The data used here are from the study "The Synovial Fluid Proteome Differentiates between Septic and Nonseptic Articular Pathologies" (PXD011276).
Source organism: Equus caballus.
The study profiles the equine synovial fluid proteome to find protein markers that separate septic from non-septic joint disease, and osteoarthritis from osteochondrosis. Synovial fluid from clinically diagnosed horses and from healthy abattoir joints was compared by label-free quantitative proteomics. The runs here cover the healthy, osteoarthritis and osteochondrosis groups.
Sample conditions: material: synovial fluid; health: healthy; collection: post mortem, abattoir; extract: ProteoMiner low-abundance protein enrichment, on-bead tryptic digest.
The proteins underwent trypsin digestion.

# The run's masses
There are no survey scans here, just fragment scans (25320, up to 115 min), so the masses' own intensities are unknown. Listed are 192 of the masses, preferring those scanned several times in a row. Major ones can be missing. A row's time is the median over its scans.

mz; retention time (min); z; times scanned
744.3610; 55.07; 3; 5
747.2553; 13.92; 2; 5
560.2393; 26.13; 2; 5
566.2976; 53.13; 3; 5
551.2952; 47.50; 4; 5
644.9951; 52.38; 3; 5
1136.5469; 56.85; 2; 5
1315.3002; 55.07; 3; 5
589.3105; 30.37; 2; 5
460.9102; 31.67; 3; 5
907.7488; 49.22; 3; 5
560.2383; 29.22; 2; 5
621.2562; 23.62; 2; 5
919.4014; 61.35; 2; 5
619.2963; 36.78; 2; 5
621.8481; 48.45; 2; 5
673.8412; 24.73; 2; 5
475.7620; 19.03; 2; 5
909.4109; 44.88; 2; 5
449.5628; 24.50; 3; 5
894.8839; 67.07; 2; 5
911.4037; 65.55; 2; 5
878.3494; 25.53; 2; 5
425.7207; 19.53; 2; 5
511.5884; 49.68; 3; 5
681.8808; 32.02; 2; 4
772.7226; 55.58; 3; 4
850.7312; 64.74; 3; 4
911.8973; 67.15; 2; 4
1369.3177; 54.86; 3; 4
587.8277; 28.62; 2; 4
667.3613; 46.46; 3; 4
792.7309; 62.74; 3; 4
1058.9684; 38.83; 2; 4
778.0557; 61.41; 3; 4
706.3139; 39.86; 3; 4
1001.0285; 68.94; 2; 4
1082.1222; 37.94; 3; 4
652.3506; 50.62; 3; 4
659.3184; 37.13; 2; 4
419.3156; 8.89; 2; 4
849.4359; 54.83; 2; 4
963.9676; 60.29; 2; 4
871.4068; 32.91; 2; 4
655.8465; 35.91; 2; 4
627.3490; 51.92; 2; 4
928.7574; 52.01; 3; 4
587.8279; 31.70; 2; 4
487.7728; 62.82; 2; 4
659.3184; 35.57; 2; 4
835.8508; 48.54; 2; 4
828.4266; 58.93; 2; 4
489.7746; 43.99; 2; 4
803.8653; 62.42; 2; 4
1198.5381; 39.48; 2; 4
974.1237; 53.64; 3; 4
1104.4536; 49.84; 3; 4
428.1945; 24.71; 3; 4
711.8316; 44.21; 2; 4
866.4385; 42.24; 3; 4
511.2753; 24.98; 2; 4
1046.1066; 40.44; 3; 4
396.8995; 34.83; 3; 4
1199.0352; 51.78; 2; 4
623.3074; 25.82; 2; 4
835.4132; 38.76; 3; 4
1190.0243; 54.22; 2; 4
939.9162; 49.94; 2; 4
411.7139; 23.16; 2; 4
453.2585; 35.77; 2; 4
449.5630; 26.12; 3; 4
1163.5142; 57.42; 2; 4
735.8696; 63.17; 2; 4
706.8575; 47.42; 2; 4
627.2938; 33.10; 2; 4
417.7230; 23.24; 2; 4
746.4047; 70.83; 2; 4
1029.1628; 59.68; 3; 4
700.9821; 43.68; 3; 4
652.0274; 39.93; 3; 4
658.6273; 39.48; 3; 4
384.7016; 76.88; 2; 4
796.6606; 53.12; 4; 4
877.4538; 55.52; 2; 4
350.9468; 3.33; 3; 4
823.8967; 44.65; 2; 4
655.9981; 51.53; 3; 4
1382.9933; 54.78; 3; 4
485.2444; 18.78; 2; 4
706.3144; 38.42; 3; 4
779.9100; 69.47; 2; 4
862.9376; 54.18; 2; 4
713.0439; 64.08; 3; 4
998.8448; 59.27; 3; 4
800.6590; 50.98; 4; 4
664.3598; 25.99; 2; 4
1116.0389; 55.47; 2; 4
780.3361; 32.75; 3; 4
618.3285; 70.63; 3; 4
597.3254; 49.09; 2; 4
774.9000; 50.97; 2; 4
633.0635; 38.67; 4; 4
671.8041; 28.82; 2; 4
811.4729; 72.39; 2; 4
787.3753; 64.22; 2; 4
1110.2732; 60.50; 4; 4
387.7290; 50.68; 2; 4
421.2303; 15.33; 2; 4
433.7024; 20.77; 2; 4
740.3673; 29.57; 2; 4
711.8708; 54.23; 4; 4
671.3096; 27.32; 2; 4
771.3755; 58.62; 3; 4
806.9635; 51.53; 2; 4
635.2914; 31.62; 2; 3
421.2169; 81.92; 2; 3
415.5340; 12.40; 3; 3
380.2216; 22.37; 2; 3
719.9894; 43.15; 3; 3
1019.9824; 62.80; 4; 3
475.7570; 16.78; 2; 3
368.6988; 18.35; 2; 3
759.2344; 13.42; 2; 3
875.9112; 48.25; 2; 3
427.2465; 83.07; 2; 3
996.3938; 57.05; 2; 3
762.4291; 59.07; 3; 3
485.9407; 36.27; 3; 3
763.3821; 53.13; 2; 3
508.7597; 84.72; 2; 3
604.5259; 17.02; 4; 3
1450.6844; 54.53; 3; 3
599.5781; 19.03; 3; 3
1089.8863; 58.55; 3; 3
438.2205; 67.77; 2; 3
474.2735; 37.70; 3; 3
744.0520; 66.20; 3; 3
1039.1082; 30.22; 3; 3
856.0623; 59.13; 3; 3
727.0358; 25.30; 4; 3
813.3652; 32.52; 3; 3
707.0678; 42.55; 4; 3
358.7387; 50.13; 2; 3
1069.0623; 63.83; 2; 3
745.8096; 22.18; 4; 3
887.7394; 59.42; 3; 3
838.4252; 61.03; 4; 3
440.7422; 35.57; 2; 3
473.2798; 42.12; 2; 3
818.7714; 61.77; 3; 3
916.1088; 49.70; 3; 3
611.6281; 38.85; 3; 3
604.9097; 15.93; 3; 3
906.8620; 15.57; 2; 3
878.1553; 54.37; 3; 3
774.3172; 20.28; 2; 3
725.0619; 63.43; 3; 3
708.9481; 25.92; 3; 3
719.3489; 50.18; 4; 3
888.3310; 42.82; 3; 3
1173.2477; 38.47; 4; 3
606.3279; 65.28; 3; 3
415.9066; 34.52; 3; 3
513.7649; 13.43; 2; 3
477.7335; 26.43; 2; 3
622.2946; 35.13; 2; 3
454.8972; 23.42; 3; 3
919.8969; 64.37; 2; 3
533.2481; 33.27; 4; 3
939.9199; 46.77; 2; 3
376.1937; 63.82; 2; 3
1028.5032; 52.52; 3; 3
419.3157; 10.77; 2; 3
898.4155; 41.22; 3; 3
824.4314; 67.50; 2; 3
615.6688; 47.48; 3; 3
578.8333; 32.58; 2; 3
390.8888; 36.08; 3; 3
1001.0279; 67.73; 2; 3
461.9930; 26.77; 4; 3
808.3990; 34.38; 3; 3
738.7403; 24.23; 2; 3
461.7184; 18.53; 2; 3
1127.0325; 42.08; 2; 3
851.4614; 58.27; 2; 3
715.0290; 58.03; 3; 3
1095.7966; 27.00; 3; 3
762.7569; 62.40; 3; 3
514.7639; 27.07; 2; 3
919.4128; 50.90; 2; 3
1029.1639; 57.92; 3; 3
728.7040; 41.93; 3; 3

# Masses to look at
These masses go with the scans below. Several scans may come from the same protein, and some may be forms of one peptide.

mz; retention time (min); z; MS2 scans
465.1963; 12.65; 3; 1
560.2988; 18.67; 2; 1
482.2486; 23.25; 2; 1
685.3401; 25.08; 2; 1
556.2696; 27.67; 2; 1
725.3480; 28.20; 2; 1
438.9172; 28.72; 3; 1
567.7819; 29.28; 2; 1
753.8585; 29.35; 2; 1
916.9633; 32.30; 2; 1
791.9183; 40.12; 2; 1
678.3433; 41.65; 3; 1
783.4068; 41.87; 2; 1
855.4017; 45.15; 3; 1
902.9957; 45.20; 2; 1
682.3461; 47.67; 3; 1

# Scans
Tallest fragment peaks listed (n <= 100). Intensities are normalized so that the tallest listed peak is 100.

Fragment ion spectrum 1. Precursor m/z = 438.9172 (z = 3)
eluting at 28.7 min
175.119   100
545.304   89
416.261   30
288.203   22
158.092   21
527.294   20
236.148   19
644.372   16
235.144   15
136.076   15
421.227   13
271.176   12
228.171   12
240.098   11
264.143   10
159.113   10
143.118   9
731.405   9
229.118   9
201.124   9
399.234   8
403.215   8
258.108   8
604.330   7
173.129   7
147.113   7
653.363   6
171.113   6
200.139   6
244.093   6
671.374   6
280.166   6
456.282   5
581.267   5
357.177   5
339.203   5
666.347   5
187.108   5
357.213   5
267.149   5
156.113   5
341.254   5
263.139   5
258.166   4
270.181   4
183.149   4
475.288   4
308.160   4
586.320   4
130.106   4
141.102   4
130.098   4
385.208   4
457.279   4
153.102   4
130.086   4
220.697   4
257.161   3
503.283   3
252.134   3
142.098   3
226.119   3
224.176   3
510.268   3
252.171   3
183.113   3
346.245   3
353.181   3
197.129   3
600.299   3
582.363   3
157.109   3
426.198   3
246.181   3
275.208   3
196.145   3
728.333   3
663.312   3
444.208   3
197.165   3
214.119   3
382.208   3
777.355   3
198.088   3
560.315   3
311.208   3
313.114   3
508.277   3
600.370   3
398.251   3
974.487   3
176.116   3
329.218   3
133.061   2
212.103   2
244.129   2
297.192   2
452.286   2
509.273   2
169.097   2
Peptide candidates:
#1 VKIDQSVEQLR: 0.99
Protein: Apolipoprotein A-IV (APOA4, A0A5F5PEE6)
Peak annotations:
m/z 157.109: y1-H2O
m/z 158.092: y1-NH3
m/z 159.113: internal SV-CO
m/z 169.097: internal SV-H2O
m/z 175.119: y1
m/z 187.108: internal SV
m/z 201.124: internal ID-CO
m/z 228.171: b2
m/z 229.118: internal ID
m/z 240.098: internal EQ-H2O
m/z 244.093: internal DQ
m/z 258.108: internal EQ
m/z 271.176: y2-NH3
m/z 288.203: y2
m/z 341.254: b3
m/z 357.177: internal IDQ
m/z 357.213: internal KID
m/z 398.251: y3-H2O
m/z 399.234: y3-NH3
m/z 416.261: y3
m/z 421.227: y7-H2O++
m/z 444.208: internal IDQS
m/z 456.282: b4
m/z 527.294: y4-H2O
m/z 545.304: y4
m/z 644.372: y5
m/z 653.363: b6-H2O
m/z 671.374: b6
m/z 731.405: y6
m/z 974.487: y8
Probably mixed in: KSLLGTLEEAKK, charge 3, m/z 439.60; its peaks: y1 147.113, y2 275.208, b3 329.218, y3 346.245, y4 475.288, b6 600.370, y5 604.330

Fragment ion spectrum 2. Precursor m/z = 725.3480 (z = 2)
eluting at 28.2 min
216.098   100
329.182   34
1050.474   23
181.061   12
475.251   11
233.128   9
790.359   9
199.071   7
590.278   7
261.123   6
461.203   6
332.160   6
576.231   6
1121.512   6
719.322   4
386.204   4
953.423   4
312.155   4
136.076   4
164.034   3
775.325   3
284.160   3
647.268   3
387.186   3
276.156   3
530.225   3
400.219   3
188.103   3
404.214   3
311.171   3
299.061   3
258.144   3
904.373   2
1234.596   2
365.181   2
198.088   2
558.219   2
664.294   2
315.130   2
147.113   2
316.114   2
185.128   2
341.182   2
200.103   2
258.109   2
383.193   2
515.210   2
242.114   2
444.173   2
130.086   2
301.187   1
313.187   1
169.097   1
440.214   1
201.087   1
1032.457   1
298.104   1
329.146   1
Peptide candidates:
#1 SQLAPYAEDAQEK: 0.99
Protein: Apolipoprotein A-IV (APOA4, A0A5F5PEE6)
Peak annotations:
m/z 130.086: y1-NH3
m/z 136.076: immonium Y
m/z 147.113: y1
m/z 169.097: internal AP
m/z 185.128: internal LA
m/z 188.103: a2
m/z 198.088: b2-H2O
m/z 199.071: b2-NH3
m/z 200.103: internal AQ
m/z 201.087: internal AE
m/z 216.098: b2
m/z 233.128: internal PY-CO
m/z 258.109: internal QE
m/z 258.144: y2-H2O
m/z 261.123: internal PY
m/z 276.156: y2
m/z 298.104: internal AED-H2O
m/z 301.187: a3
m/z 311.171: b3-H2O
m/z 312.155: b3-NH3
m/z 313.187: internal QLA
m/z 315.130: internal DAQ
m/z 316.114: internal AED
m/z 329.146: internal AQE
m/z 329.182: b3
m/z 332.160: internal APY
m/z 383.193: b4-NH3
m/z 386.204: y3-H2O
m/z 387.186: y3-NH3
m/z 400.219: b4
m/z 404.214: y3
m/z 444.173: internal EDAQ
m/z 461.203: internal PYAE
m/z 475.251: y4
m/z 576.231: internal PYAED
m/z 590.278: y5
m/z 647.268: internal PYAEDA
m/z 719.322: y6
m/z 790.359: y7
m/z 953.423: y8
m/z 1032.457: y9-H2O
m/z 1050.474: y9
m/z 1121.512: y10
m/z 1234.596: y11

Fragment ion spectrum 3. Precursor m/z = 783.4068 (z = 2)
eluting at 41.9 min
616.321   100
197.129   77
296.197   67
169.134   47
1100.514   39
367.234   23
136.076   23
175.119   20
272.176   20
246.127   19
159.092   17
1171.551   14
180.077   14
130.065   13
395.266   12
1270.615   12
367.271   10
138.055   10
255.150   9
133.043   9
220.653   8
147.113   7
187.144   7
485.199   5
Peptide candidates:
#1 VPVVAPNTGDPWTGR: 0.90
Protein: E3 ubiquitin-protein ligase CBL (CBL, A0A9L0RL05)
Peak annotations:
m/z 159.092: immonium W
m/z 169.134: a2
m/z 175.119: y1
m/z 197.129: b2
m/z 296.197: b3
m/z 367.234: internal PVVA
m/z 367.271: a4
m/z 395.266: b4
m/z 485.199: internal PNTGD
m/z 616.321: y5
m/z 1100.514: y10
m/z 1171.551: y11
m/z 1270.615: y12

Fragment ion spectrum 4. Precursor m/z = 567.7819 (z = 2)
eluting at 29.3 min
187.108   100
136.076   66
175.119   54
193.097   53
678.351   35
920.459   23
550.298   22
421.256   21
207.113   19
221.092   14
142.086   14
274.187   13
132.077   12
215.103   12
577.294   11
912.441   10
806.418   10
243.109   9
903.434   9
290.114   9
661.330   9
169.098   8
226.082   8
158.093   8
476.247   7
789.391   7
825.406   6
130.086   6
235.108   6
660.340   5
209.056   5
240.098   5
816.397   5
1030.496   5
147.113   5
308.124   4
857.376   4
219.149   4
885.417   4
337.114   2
Peptide candidates:
#1 DVNQQEFVR: 0.99
Protein: Small ribosomal subunit protein eS19 (RPS19, A0A3Q2I637)
Peak annotations:
m/z 158.093: y1-NH3
m/z 175.119: y1
m/z 187.108: a2
m/z 215.103: b2
m/z 243.109: internal NQ
m/z 274.187: y2
m/z 421.256: y3
m/z 550.298: y4
m/z 660.340: y5-H2O
m/z 661.330: y5-NH3
m/z 678.351: y5
m/z 789.391: y6-NH3
m/z 806.418: y6
m/z 903.434: y7-NH3
m/z 920.459: y7
Probably mixed in: GYSFTTTAER, charge 2, m/z 566.77; its peaks: b2 221.092, b3 308.124, y4 476.247, y5 577.294, y7 825.406, y8 912.441

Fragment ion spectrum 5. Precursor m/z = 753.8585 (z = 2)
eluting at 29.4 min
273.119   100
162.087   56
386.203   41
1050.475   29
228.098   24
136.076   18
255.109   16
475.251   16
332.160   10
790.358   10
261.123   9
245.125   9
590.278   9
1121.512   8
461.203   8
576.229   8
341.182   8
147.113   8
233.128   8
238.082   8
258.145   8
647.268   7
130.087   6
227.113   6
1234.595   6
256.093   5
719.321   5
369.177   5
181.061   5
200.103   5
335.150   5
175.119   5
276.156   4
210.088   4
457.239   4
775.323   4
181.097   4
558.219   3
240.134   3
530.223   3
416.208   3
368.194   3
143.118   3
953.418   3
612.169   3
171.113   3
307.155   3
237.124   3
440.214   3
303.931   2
Compared with scan 2, this peptide measures about 57.02 Da heavier. Recurring here: scan 2's y4, y5, y6, y7, y8, y9, y10 and y11. Moved by the same mass: scan 2's b2 to 273.119, b3 to 386.203, b4 to 457.239.
Peptide candidates:
#1 (+57.02)-SQLAPYAEDAQEK: 0.65
#2 other: 0.35
Protein: Apolipoprotein A-IV (APOA4, A0A5F5PEE6), if the peptide is right
Peak annotations:
m/z 130.087: y1-NH3
m/z 136.076: immonium Y
m/z 147.113: y1
m/z 200.103: internal AQ
m/z 233.128: internal PY-CO
m/z 245.125: a2
m/z 255.109: b2-H2O
m/z 256.093: b2-NH3
m/z 258.145: y2-H2O
m/z 261.123: internal PY
m/z 273.119: b2
m/z 276.156: y2
m/z 332.160: internal APY
m/z 368.194: b3-H2O
m/z 369.177: b3-NH3
m/z 386.203: b3
m/z 440.214: b4-NH3
m/z 457.239: b4
m/z 461.203: internal PYAE
m/z 475.251: y4
m/z 576.229: internal PYAED
m/z 590.278: y5
m/z 647.268: internal PYAEDA
m/z 719.321: y6
m/z 790.358: y7
m/z 953.418: y8
m/z 1050.475: y9
m/z 1121.512: y10
m/z 1234.595: y11

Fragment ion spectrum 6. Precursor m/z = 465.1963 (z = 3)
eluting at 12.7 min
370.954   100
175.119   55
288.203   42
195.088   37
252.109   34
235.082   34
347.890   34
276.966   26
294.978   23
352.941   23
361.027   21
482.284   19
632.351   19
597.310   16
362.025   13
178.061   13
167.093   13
Peptide candidates:
#1 NHEGDEDDGHLR: 0.90
Protein: E3 ubiquitin-protein ligase CHIP (STUB1, F7DNP2)
Peak annotations:
m/z 175.119: y1
m/z 235.082: b2-NH3
m/z 252.109: b2
m/z 288.203: y2
m/z 482.284: y4
m/z 597.310: y5

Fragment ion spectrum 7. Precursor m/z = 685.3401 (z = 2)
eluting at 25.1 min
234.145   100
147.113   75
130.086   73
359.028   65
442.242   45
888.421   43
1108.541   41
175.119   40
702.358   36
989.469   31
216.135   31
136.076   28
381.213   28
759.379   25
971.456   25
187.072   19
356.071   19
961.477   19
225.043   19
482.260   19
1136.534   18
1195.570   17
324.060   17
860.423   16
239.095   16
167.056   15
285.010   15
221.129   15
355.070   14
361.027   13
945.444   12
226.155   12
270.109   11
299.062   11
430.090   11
Peptide candidates:
#1 (+57.02)-RVEPYGETFSK: 0.60
#2 RVE(+57.02)PYGETFSK: 0.10
#3 other: 0.30
Protein: Apolipoprotein A-IV (APOA4, A0A5F5PEE6), if the peptide is right
Peak annotations (first sequence):
m/z 130.086: y1-NH3
m/z 136.076: immonium Y
m/z 147.113: y1
m/z 187.072: internal GE
m/z 216.135: y2-H2O
m/z 234.145: y2
m/z 381.213: y3
m/z 442.242: b3
m/z 482.260: y4
m/z 702.358: b5
m/z 759.379: b6
m/z 860.423: a7
m/z 888.421: b7
m/z 961.477: a8
m/z 971.456: b8-H2O
m/z 989.469: b8
m/z 1108.541: a9
m/z 1136.534: b9

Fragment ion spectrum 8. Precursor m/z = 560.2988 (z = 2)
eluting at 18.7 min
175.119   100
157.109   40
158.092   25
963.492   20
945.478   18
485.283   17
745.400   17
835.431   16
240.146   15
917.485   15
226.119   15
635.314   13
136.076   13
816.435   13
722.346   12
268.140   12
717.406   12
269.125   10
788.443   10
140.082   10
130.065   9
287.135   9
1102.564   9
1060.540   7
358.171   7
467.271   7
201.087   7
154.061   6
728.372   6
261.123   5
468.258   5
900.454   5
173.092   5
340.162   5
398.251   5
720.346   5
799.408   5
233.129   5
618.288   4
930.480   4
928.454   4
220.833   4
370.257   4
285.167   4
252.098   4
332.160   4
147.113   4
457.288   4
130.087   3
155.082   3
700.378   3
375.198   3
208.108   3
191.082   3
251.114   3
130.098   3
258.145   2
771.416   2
Peptide candidates:
#1 RQLSPYAER: 0.99
Protein: Apolipoprotein A-IV (APOA4, A0A5F5PEE6)
Peak annotations:
m/z 136.076: immonium Y
m/z 157.109: y1-H2O
m/z 158.092: y1-NH3
m/z 173.092: internal AE-CO
m/z 175.119: y1
m/z 201.087: internal AE
m/z 261.123: y4-NH3++
m/z 268.140: b2-NH3
m/z 285.167: b2
m/z 287.135: y2-NH3
m/z 332.160: internal PYA
m/z 358.171: y3-NH3
m/z 370.257: a3
m/z 375.198: y3
m/z 398.251: b3
m/z 457.288: a4
m/z 467.271: b4-H2O
m/z 468.258: b4-NH3
m/z 485.283: b4
m/z 618.288: y5-NH3
m/z 635.314: y5
m/z 717.406: a6
m/z 722.346: y6
m/z 728.372: b6-NH3
m/z 745.400: b6
m/z 788.443: a7
m/z 799.408: b7-NH3
m/z 816.435: b7
m/z 835.431: y7
m/z 917.485: a8
m/z 928.454: b8-NH3
m/z 945.478: b8
m/z 963.492: y8

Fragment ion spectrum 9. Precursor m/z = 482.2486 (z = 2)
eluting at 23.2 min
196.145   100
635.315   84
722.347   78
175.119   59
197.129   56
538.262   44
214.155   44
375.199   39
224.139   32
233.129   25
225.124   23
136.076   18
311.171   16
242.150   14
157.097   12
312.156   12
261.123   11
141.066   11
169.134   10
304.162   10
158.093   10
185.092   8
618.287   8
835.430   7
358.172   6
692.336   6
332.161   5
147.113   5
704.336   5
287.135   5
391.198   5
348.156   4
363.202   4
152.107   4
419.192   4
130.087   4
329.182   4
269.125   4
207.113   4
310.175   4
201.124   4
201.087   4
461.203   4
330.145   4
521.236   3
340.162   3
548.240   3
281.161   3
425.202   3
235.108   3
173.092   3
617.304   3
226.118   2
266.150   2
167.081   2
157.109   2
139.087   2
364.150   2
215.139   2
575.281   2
Against scan 8, the neutral mass is about 156.10 Da lighter. Recurring here: scan 8's y1, y3, y5, y6 and y7. Moved by the same mass: that scan's b3 to 242.150 (b2 here), b4 to 329.182 (b3 here).
Peptide candidates:
#1 QLSPYAER: 0.99
Protein: Apolipoprotein A-IV (APOA4, A0A5F5PEE6)
Peak annotations:
m/z 136.076: immonium Y
m/z 157.097: internal SP-CO
m/z 157.109: y1-H2O
m/z 158.093: y1-NH3
m/z 167.081: internal SP-H2O
m/z 173.092: internal AE-CO
m/z 175.119: y1
m/z 185.092: internal SP
m/z 201.087: internal AE
m/z 201.124: internal LS
m/z 207.113: internal YA-CO
m/z 214.155: a2
m/z 224.139: b2-H2O
m/z 225.124: b2-NH3
m/z 235.108: internal YA
m/z 242.150: b2
m/z 261.123: y4-NH3++
m/z 287.135: y2-NH3
m/z 304.162: y2
m/z 311.171: b3-H2O
m/z 312.156: b3-NH3
m/z 329.182: b3
m/z 330.145: internal SPY-H2O
m/z 332.161: internal PYA
m/z 348.156: internal SPY
m/z 358.172: y3-NH3
m/z 364.150: internal YAE
m/z 375.199: y3
m/z 419.192: internal SPYA
m/z 461.203: internal PYAE
m/z 521.236: y4-NH3
m/z 538.262: y4
m/z 617.304: y5-H2O
m/z 618.287: y5-NH3
m/z 635.315: y5
m/z 704.336: y6-H2O
m/z 722.347: y6
m/z 835.430: y7

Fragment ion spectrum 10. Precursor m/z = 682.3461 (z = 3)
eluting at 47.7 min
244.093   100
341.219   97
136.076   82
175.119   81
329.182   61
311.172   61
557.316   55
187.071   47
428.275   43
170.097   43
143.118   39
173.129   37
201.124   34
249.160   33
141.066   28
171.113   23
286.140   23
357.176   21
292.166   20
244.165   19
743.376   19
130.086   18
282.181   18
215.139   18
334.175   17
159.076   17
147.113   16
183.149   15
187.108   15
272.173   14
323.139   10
Peptide candidates:
#1 ADGLVSLLTTSEDADEPRR: 0.90
Protein: Galactokinase 1 (GALK1, F7DHW2)
Peak annotations:
m/z 159.076: a2
m/z 175.119: y1
m/z 187.071: b2
m/z 244.093: b3
m/z 286.140: internal DGL
m/z 329.182: a4
m/z 357.176: b4
m/z 428.275: y3
m/z 557.316: y4
m/z 743.376: y6

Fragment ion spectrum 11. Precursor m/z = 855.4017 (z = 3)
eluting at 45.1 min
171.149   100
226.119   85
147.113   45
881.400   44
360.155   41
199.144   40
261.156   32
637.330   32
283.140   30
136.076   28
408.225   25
Peptide candidates:
#1 VVGNPFDSQTEQGPQVDETQFNK: 0.90
Protein: Aldehyde dehydrogenase, mitochondrial (ALDH2, P12762)
Peak annotations:
m/z 147.113: y1
m/z 171.149: a2
m/z 199.144: b2
m/z 226.119: internal PQ
m/z 261.156: y2
m/z 283.140: internal QGP
m/z 360.155: internal PFD
m/z 408.225: y3
m/z 637.330: y5
m/z 881.400: y7

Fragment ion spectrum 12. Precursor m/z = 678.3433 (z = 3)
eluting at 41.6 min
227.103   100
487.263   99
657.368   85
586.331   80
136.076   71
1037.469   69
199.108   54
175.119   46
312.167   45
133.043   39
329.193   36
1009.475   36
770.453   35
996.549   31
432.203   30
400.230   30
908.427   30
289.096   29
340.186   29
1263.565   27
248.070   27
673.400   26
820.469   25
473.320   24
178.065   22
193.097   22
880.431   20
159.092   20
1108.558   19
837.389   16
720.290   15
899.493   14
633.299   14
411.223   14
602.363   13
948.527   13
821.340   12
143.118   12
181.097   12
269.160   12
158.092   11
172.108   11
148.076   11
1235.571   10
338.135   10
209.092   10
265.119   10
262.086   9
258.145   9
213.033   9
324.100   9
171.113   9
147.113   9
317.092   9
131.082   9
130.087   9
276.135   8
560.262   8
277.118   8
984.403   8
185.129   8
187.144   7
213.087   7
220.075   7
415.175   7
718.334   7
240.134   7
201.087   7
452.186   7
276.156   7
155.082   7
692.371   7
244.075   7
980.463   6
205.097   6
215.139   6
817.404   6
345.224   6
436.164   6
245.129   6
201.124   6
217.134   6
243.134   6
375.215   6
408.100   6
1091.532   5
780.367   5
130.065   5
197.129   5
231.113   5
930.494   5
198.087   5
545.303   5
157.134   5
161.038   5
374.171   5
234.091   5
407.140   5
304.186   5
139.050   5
Peptide candidates:
#1 AFREEFGAEPELAVSAPGR: 0.99
Protein: Galactokinase 1 (GALK1, F7DHW2)
Peak annotations:
m/z 158.092: y1-NH3
m/z 175.119: y1
m/z 240.134: internal AVS-H2O
m/z 258.145: internal AVS
m/z 276.135: internal FGA
m/z 312.167: y3-NH3
m/z 329.193: y3
m/z 340.186: internal PEL
m/z 375.215: b3
m/z 400.230: y4
m/z 411.223: internal PELA
m/z 487.263: y5
m/z 586.331: y6
m/z 633.299: b5
m/z 657.368: y7
m/z 770.453: y8
m/z 780.367: b6
m/z 817.404: b15++
m/z 837.389: b7
m/z 880.431: a8
m/z 899.493: y9
m/z 908.427: b8
m/z 996.549: y10
m/z 1009.475: a9
m/z 1037.469: b9
m/z 1108.558: y11-NH3
m/z 1235.571: a11
m/z 1263.565: b11

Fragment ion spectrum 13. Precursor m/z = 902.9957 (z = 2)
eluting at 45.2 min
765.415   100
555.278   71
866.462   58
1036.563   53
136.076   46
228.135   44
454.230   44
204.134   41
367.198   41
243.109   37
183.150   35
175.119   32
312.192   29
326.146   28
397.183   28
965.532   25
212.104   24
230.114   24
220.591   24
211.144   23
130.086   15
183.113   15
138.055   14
Peptide candidates:
#1 LNQTALQAVTPITSYGK: 0.99
Protein: DCC-interacting protein 13-beta (APPL2, A0A9L0S5X1)
Peak annotations:
m/z 130.086: y1-NH3
m/z 136.076: immonium Y
m/z 183.150: internal PI-CO
m/z 204.134: y2
m/z 211.144: internal PI
m/z 212.104: internal QT-H2O
m/z 228.135: b2
m/z 230.114: internal QT
m/z 243.109: internal NQ
m/z 312.192: internal TPI
m/z 367.198: y3
m/z 454.230: y4
m/z 555.278: y5
m/z 765.415: y7
m/z 866.462: y8
m/z 965.532: y9
m/z 1036.563: y10

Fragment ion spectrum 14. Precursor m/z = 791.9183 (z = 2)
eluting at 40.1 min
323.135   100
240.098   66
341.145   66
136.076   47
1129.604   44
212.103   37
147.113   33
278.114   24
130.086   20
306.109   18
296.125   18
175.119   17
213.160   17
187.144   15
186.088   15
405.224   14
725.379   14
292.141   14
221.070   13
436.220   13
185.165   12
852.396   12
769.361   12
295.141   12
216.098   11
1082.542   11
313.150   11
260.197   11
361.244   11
Peptide candidates: no peptide assigned

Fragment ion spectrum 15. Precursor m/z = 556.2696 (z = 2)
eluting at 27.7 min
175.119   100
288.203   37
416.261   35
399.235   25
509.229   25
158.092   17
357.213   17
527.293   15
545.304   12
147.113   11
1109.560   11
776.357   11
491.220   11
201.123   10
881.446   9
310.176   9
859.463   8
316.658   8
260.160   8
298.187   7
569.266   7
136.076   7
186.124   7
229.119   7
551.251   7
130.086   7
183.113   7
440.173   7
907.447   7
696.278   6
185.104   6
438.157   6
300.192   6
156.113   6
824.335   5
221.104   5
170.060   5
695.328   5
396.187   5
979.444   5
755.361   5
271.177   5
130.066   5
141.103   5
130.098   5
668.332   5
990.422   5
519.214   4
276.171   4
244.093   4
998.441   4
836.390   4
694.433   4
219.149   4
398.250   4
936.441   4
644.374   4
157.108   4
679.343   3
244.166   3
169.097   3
Compared with scan 1, the neutral mass is about 203.21 Da lighter. Recurring here: scan 1's y1, y2 and y3.
Peptide candidates:
#1 IDQSVEQLR plus an aluminium ion in place of three protons (+23.958 Da), site not determined: 0.90
Protein: Apolipoprotein A-IV (APOA4, A0A5F5PEE6)
Peak annotations:
m/z 157.108: y1-H2O
m/z 158.092: y1-NH3
m/z 175.119: y1
m/z 201.123: a2
m/z 229.119: b2
m/z 244.093: internal DQ
m/z 271.177: y2-NH3
m/z 288.203: y2
m/z 398.250: y3-H2O
m/z 399.235: y3-NH3
m/z 416.261: y3
m/z 491.220: y8-NH3++
m/z 551.251: y4-H2O
m/z 569.266: y4
m/z 668.332: y5
m/z 696.278: b6
m/z 755.361: y6
m/z 824.335: b7
m/z 998.441: y8

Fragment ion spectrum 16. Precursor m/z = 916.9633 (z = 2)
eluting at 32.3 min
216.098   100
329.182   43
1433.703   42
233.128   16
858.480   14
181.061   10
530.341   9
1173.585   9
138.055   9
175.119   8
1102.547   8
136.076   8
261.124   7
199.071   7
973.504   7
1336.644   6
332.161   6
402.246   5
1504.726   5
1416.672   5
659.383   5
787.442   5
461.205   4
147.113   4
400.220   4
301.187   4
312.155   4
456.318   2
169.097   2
Compared with scan 2, the neutral mass is about 383.23 Da heavier. The peaks in common include that scan's b2, b3 and b4. Shifted by that mass: scan 2's y1 to 530.341 (y4 here), y2 to 659.383 (y5 here), y3 to 787.442 (y6 here), y4 to 858.480 (y7 here), y5 to 973.504 (y8 here).
Peptide candidates:
#1 SQLAPYAEDAQEKLNR: 0.99
Protein: Apolipoprotein A-IV (APOA4, A0A5F5PEE6)
Peak annotations:
m/z 136.076: immonium Y
m/z 169.097: internal AP
m/z 175.119: y1
m/z 199.071: b2-NH3
m/z 216.098: b2
m/z 233.128: internal PY-CO
m/z 261.124: internal PY
m/z 301.187: a3
m/z 312.155: b3-NH3
m/z 329.182: b3
m/z 332.161: internal APY
m/z 400.220: b4
m/z 402.246: y3
m/z 461.205: internal PYAE
m/z 530.341: y4
m/z 659.383: y5
m/z 787.442: y6
m/z 858.480: y7
m/z 973.504: y8
m/z 1102.547: y9
m/z 1173.585: y10
m/z 1336.644: y11
m/z 1416.672: y12-NH3
m/z 1433.703: y12
m/z 1504.726: y13

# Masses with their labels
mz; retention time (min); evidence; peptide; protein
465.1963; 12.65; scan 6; NHEGDEDDGHLR; STUB1
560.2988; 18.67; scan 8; RQLSPYAER; APOA4
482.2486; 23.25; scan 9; QLSPYAER; APOA4
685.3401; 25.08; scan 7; (+57.02)-RVEPYGETFSK (uncertain); APOA4, if the peptide is right
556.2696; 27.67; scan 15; IDQSVEQLR plus an aluminium ion in place of three protons (+23.958 Da), site not determined; APOA4
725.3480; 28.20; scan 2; SQLAPYAEDAQEK; APOA4
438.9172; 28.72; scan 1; VKIDQSVEQLR; APOA4
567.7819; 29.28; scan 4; DVNQQEFVR; RPS19
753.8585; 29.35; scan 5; (+57.02)-SQLAPYAEDAQEK (uncertain); APOA4, if the peptide is right
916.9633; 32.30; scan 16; SQLAPYAEDAQEKLNR; APOA4
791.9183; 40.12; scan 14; not assigned; -
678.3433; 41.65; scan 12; AFREEFGAEPELAVSAPGR; GALK1
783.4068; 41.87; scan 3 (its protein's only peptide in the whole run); VPVVAPNTGDPWTGR; CBL (rests on one peptide)
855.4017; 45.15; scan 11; VVGNPFDSQTEQGPQVDETQFNK; ALDH2
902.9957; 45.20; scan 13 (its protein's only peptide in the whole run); LNQTALQAVTPITSYGK; APPL2 (rests on one peptide)
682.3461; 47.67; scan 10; ADGLVSLLTTSEDADEPRR; GALK1

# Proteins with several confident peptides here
- Scans 1, 2, 8, 9, 15 and 16: 6 peptides of Apolipoprotein A-IV (APOA4, A0A5F5PEE6). These scans cover residues 155-163 and 210-236 of its 381 residues. Scans 5 and 7 may belong here too.
- Scans 10 and 12: 2 peptides of Galactokinase 1 (GALK1, F7DHW2). These scans cover residues 19-37 and 69-87 of its 455 residues.